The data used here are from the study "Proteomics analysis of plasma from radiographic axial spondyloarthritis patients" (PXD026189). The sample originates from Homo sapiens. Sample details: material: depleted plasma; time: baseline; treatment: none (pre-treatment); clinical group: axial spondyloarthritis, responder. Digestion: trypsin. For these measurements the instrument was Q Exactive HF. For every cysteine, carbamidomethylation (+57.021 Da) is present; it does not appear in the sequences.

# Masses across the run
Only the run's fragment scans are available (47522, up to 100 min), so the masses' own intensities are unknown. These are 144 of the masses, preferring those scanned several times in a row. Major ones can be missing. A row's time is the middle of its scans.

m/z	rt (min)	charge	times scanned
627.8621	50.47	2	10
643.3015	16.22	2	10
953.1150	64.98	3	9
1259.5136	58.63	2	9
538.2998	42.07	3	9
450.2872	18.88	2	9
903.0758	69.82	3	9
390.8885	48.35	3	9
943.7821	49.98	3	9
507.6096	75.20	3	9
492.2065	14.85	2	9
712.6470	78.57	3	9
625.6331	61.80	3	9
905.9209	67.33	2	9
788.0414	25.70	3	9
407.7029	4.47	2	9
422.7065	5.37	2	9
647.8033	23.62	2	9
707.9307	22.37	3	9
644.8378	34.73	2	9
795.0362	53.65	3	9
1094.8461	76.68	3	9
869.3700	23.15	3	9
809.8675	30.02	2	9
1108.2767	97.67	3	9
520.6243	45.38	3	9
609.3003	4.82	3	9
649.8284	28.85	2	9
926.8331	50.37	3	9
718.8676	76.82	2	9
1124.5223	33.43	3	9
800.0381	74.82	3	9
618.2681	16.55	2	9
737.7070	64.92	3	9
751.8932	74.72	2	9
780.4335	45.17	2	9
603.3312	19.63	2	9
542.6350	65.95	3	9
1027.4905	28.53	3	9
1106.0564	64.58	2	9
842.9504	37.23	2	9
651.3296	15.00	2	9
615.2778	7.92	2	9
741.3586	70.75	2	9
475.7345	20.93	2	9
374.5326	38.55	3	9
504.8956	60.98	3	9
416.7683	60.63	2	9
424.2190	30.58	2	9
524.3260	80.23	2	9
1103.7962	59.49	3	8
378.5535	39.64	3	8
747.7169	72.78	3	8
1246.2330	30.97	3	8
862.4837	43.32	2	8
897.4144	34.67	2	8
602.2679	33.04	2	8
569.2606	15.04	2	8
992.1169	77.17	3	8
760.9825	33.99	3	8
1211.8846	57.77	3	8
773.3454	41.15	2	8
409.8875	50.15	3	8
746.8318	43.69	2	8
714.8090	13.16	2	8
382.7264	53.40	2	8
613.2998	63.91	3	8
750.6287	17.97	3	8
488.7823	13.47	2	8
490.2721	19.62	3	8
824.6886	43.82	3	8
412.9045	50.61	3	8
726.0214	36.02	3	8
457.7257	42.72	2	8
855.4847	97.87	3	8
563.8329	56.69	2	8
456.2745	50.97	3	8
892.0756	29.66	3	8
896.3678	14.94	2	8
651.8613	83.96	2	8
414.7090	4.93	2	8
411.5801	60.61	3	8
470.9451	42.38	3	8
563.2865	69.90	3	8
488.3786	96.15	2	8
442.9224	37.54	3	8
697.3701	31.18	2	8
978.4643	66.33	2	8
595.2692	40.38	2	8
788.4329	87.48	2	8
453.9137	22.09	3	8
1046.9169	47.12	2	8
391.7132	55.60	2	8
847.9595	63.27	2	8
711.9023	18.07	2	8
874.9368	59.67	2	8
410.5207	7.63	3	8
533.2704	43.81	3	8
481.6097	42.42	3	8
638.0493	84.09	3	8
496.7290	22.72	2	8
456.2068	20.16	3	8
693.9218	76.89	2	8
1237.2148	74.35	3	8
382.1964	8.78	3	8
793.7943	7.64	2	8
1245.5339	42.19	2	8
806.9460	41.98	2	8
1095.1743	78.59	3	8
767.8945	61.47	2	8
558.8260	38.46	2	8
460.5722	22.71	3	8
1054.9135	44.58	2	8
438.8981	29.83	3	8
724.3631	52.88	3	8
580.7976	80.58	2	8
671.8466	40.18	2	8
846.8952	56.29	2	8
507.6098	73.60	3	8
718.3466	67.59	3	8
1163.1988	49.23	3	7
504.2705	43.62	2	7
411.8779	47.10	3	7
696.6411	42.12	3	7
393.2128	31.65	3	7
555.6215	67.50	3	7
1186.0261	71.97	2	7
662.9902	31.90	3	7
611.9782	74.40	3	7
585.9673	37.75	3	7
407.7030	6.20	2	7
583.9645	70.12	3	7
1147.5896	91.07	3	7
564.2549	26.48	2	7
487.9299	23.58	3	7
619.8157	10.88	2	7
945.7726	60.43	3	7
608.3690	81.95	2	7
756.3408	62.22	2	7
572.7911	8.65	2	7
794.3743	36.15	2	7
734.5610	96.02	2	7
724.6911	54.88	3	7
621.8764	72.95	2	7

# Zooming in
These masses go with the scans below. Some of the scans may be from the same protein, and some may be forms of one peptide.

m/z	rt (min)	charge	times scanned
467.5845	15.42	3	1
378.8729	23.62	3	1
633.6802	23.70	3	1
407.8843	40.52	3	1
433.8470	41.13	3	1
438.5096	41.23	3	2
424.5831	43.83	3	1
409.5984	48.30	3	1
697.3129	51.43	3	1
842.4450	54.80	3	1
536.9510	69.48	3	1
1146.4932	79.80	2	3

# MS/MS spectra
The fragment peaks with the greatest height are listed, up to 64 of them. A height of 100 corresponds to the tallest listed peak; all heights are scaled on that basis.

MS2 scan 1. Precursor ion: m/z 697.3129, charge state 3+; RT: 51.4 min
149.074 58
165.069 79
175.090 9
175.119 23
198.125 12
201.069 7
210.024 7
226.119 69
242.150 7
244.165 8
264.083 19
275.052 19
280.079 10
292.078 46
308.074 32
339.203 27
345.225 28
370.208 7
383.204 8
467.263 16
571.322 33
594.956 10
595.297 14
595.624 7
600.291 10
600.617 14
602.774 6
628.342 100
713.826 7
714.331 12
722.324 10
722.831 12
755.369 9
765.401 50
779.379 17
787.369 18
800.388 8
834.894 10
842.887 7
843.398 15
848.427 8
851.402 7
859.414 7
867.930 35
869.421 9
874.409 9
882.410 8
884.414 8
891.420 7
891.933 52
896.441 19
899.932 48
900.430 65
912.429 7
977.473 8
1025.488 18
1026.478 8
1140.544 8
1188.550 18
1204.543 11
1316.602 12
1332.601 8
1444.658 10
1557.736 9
Best match: M(ox)CPQLQQYEMHGPEGLR 98%
Peaks accounted for: 175.119: y1, 280.079: a2, 308.074: b2, 339.203: PQL internal, 345.225: y3, 370.208: QLQ internal, 383.204: y7 2+, 467.263: PQLQ internal, 571.322: y5, 594.956: y15 3+, 628.342: y6, 713.826: y12-H2O 2+, 722.831: y12 2+, 765.401: y7, 779.379: y13 2+, 834.894: y14-NH3 2+, 891.933: y15 2+, 896.441: y8, 1025.488: y9, 1188.550: y10, 1316.602: y11, 1444.658: y12, 1557.736: y13

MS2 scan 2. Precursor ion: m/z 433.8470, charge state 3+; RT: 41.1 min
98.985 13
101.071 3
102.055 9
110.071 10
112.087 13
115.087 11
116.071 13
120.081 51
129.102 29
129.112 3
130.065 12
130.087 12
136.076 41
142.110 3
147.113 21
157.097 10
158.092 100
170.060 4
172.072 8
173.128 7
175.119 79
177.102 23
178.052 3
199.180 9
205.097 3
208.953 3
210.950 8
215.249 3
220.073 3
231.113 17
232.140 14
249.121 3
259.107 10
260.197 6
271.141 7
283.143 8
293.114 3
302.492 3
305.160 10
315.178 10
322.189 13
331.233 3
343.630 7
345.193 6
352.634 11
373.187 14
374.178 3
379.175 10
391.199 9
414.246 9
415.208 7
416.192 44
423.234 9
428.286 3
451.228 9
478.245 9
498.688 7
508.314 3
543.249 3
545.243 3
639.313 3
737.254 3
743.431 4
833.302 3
Best match: VGFYESDVM(ox)GR + an aluminium ion in place of three protons (+23.958 Da) (site open) 90%
Peaks accounted for: 102.055: imm(E), 112.087: imm(R-NH3), 120.081: imm(F), 129.102: a2, 129.112: imm(R), 136.076: imm(Y), 157.097: b2, 158.092: y1-NH3, 175.119: y1, 177.102: GF-CO internal, 205.097: GF internal, 231.113: y4-NH3 2+, 232.140: y2, 293.114: YE internal, 315.178: y3-CH4SO, 343.630: y6-H2O 2+, 352.634: y6 2+, 379.175: y3, 414.246: y4-CH4SO, 478.245: y4, 498.688: y8 2+, 833.302: y7

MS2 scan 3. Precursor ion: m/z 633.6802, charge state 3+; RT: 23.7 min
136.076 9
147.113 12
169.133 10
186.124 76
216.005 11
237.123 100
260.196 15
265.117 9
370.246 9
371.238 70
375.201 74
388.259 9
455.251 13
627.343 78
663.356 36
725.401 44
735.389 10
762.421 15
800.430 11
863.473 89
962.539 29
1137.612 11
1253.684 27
Best match: TYGKPVPGHVTVSICRK 99%
Peaks accounted for: 136.076: imm(Y), 147.113: y1, 186.124: GK internal, 237.123: a2, 265.117: b2, 627.343: y11 2+, 663.356: y5, 725.401: y13 2+, 762.421: y6, 800.430: b8, 863.473: y7, 962.539: y8, 1137.612: b11, 1253.684: y11

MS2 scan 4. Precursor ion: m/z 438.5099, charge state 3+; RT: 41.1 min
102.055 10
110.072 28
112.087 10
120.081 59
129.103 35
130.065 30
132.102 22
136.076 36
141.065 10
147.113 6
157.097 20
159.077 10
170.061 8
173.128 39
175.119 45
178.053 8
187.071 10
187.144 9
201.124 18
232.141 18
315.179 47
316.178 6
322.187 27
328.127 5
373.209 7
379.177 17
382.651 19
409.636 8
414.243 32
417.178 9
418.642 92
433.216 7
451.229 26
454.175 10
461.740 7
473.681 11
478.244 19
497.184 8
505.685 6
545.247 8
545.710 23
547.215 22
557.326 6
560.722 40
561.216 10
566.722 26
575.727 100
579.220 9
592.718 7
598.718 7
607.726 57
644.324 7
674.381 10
Against scan 2, the neutral mass is about 13.99 Da heavier. Shared peaks include scan 2's b2, y1, y2, y3 and y4. Shifted by that mass, divided by the ion's charge: that scan's y8 2+ to 505.685.
Best match: VGFYESDVM(ox)GR + a calcium ion in place of two protons (+37.947 Da) (site open) 90%
Peaks accounted for: 112.087: imm(R-NH3), 120.081: imm(F), 129.103: a2, 136.076: imm(Y), 157.097: b2, 175.119: y1, 232.141: y2, 315.179: y3-CH4SO, 379.177: y3, 417.178: precursor-CH4SO 3+, 473.681: y8-CH4SO 2+, 478.244: y4, 505.685: y8 2+, 547.215: y9-CH4SO 2+, 575.727: y10-CH4SO 2+, 579.220: y9 2+, 598.718: y10-H2O 2+, 607.726: y10 2+

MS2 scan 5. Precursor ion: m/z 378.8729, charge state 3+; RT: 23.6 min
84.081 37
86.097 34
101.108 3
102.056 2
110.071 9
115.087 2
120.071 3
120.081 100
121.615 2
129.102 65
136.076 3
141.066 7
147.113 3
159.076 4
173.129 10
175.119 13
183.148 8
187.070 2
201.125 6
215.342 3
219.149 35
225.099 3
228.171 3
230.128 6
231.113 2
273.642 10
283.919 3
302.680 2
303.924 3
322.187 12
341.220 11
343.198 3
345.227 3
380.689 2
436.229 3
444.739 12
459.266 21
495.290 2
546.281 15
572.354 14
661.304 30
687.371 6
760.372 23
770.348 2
Best match: FVKVDSHFR 99%
Peaks accounted for: 84.081: imm(K-NH3), 101.108: imm(K), 110.071: imm(H), 120.081: imm(F), 175.119: y1, 219.149: a2, 225.099: SH internal, 228.171: VK internal, 230.128: y3 2+, 273.642: y4 2+, 322.187: y2, 343.198: KVD internal, 380.689: y6 2+, 436.229: y7-NH3 2+, 444.739: y7 2+, 546.281: y4, 661.304: y5, 760.372: y6

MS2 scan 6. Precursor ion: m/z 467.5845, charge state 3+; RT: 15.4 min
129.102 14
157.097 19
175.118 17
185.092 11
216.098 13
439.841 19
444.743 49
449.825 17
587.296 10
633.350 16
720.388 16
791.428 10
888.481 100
Best match: PSQSLPASHAHLR 99%
Peaks accounted for: 157.097: a2, 175.118: y1, 185.092: b2, 216.098: SQ internal, 444.743: y8 2+, 633.350: y5, 720.388: y6, 791.428: y7, 888.481: y8

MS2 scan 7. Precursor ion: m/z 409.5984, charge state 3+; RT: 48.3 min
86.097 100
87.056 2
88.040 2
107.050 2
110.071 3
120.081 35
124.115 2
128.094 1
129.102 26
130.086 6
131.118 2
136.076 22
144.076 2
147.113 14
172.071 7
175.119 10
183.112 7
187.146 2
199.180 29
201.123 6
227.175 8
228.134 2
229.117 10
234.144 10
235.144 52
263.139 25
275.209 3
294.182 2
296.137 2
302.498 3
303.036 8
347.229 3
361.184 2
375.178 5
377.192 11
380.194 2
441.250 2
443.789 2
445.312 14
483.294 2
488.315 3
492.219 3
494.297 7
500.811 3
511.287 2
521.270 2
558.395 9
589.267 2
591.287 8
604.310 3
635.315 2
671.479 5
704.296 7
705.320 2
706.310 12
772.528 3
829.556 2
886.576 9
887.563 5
Best match: ILNGGTLLGLKK 99%
Peaks accounted for: 86.097: imm(L/I), 87.056: imm(N), 129.102: y1-H2O, 130.086: y1-NH3, 147.113: y1, 199.180: a2, 227.175: b2, 275.209: y2, 443.789: y9 2+, 445.312: y4, 500.811: y10 2+, 558.395: y5, 671.479: y6, 772.528: y7, 829.556: y8, 886.576: y9

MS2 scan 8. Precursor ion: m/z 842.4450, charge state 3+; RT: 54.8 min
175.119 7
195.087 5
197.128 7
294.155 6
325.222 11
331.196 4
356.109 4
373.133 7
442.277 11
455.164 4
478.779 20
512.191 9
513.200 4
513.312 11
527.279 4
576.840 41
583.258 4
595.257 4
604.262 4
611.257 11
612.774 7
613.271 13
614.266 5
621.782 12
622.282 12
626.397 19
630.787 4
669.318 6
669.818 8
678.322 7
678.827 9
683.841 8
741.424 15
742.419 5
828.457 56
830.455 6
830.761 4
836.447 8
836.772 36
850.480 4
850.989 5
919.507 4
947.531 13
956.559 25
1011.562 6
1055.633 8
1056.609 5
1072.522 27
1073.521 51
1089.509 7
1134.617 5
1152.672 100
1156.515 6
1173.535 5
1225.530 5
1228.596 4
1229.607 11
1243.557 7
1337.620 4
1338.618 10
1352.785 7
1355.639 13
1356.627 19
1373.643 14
Best match: QEDMKGHFSISIPVKSDIAPVAR 99%
Peaks accounted for: 175.119: y1, 195.087: GH internal, 197.128: PV internal, 325.222: PVK internal, 356.109: b3-NH3, 373.133: b3, 442.277: y4, 478.779: y9 2+, 513.312: y5, 527.279: PVKSD internal, 576.840: y11 2+, 614.266: b5-H2O, 621.782: b11-H2O 2+, 622.282: b11-H2O 2+ 13C, 626.397: y6, 630.787: b11 2+, 678.322: b12-H2O 2+, 678.827: b12-H2O 2+ 13C, 741.424: y7, 828.457: y8, 836.447: precursor-H2O 3+, 836.772: precursor-NH3 3+, 850.480: y16 2+, 850.989: y16 2+ 13C, 947.531: y18 2+, 956.559: y9, 1134.617: y21 2+, 1152.672: y11, 1156.515: b10-NH3, 1173.535: b10, 1352.785: y13, 1355.639: b12-H2O, 1356.627: b12-NH3, 1373.643: b12

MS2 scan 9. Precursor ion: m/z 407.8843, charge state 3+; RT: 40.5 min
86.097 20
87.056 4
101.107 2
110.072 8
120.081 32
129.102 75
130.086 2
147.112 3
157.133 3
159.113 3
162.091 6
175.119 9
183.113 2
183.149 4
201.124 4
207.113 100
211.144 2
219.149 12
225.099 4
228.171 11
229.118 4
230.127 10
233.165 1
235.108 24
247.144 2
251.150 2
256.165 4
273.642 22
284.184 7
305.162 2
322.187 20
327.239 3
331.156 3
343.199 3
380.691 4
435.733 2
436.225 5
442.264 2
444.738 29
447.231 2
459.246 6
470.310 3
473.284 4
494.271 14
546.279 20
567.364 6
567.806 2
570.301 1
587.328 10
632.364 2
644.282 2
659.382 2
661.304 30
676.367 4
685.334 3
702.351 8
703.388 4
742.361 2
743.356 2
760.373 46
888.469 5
Against scan 5, the neutral mass is about 87.03 Da heavier. The peaks in common include that scan's y2, y3 2+, y4, y4 2+, y5, y6, y6 2+ and y7 2+.
Best match: SFVKVDSHFR 99%
Peaks accounted for: 101.107: imm(K), 110.072: imm(H), 120.081: imm(F), 175.119: y1, 207.113: a2, 219.149: FV-CO internal, 225.099: SH internal, 228.171: VK internal, 230.127: y3 2+, 235.108: b2, 247.144: FV internal, 273.642: y4 2+, 305.162: y2-NH3, 322.187: y2, 327.239: VKV internal, 331.156: y5 2+, 343.199: KVD internal, 380.691: y6 2+, 435.733: y7-H2O 2+, 436.225: y7-NH3 2+, 442.264: VKVD internal, 444.738: y7 2+, 459.246: y3, 494.271: y8 2+, 546.279: y4, 567.806: y9 2+, 644.282: y5-NH3, 661.304: y5, 676.367: b6, 742.361: y6-H2O, 760.373: y6, 888.469: y7

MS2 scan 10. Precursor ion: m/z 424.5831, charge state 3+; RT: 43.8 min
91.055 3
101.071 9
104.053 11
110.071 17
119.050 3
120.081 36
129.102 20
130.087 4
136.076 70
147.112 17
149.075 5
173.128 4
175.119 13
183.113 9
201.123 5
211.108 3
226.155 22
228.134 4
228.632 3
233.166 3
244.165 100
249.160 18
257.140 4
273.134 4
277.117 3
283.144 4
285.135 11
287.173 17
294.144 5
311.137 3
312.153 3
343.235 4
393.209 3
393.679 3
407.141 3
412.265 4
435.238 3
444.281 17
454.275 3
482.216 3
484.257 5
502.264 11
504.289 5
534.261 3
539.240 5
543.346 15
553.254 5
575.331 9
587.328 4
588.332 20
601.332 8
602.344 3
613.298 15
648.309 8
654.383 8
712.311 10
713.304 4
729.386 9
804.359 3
Best match: PKFEVQVTVPK 99%
Peaks accounted for: 101.071: imm(Q), 120.081: imm(F), 129.102: y1-H2O, 130.087: y1-NH3, 147.112: y1, 173.128: VT-CO internal, 183.113: VT-H2O internal, 201.123: VT internal, 226.155: b2, 228.134: VQ internal, 244.165: y2, 277.117: FE internal, 343.235: y3, 444.281: y4, 484.257: b4-H2O, 502.264: b4, 543.346: y5, 601.332: b5, 654.383: y6-NH3, 729.386: b6

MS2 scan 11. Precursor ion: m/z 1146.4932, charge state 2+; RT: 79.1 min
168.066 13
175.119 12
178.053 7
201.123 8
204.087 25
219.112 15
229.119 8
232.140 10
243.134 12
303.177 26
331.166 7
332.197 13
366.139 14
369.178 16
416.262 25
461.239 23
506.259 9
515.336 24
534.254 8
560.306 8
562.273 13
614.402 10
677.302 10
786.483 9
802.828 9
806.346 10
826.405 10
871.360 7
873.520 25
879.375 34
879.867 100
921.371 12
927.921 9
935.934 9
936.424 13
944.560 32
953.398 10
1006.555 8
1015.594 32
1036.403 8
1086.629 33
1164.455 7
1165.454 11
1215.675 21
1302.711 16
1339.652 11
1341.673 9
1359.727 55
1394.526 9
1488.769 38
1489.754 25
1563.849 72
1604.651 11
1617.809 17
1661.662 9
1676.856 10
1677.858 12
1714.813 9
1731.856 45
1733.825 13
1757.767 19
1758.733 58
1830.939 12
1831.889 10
Best match: DLTGFPGPLN(deam)DQDN(deam)EDCINR 55%; DLTGFPGPLNDQ(deam)DN(deam)EDCINR 40%
Peaks accounted for under the best match: 175.119: y1, 201.123: a2, 229.119: b2, 369.178: b4-H2O, 506.259: a5, 534.254: b5, 562.273: y4, 677.302: y5, 802.828: y13 2+, 806.346: y6, 871.360: y15-NH3 2+, 879.867: y15 2+, 921.371: y7, 953.398: y16 2+, 1036.403: y8, 1164.455: y9, 1165.454: y9 13C, 1394.526: y11, 1604.651: y13, 1661.662: y14, 1758.733: y15

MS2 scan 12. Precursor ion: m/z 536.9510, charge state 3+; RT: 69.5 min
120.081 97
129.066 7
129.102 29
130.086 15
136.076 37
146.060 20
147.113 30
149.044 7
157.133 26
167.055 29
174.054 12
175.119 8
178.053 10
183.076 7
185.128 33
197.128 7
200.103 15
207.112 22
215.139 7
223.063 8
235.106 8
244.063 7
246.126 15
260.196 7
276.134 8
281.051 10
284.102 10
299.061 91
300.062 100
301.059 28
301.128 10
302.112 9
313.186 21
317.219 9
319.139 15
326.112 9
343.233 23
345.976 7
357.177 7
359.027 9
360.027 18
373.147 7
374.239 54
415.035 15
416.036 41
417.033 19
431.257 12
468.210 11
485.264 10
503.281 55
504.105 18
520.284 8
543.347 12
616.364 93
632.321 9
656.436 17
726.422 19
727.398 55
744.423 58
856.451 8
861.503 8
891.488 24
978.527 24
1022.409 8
Best match: IAQW(kyn)QSFQLEGGLK 90%
Peaks accounted for: 120.081: imm(F), 129.102: y1-H2O, 130.086: y1-NH3, 147.113: y1, 157.133: a2, 185.128: b2, 200.103: AQ internal, 207.112: SF-CO internal, 235.106: SF internal, 260.196: y2, 276.134: FQ internal, 313.186: b3, 317.219: y3, 319.139: QW(kyn) internal, 357.177: LEGG internal, 374.239: y4, 503.281: y5, 616.364: y6, 727.398: y7-NH3, 744.423: y7, 891.488: y8, 978.527: y9

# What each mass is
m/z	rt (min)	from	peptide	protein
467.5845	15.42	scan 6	PSQSLPASHAHLR	A2M
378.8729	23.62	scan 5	FVKVDSHFR	A2M (or a close relative)
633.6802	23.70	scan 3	TYGKPVPGHVTVSICRK	A2M
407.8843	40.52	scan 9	SFVKVDSHFR	A2M
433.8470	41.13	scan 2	VGFYESDVM(ox)GR + an aluminium ion in place of three protons (+23.958 Da) (site open)	A2M
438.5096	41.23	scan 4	VGFYESDVM(ox)GR + a calcium ion in place of two protons (+37.947 Da) (site open)	A2M
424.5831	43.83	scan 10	PKFEVQVTVPK	A2M
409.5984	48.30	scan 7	ILNGGTLLGLKK	A2M
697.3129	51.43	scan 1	M(ox)CPQLQQYEMHGPEGLR	A2M
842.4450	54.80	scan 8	QEDMKGHFSISIPVKSDIAPVAR	A2M
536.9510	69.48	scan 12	IAQW(kyn)QSFQLEGGLK	A2M
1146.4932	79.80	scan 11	DLTGFPGPLN(deam)DQDN(deam)EDCINR (site uncertain)	A2M

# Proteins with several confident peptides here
- Scans 1, 2, 3, 4, 5, 6, 7, 8, 9, 10, 11 and 12: 11 peptides of Alpha-2-macroglobulin (A2M, P01023). These scans cover residues 175-188, 227-237, 255-271, 351-360, 481-492, 517-539, 574-586, 626-645 and 688-715 of its 1474 residues. 1 of the peptides could also come from a close relative.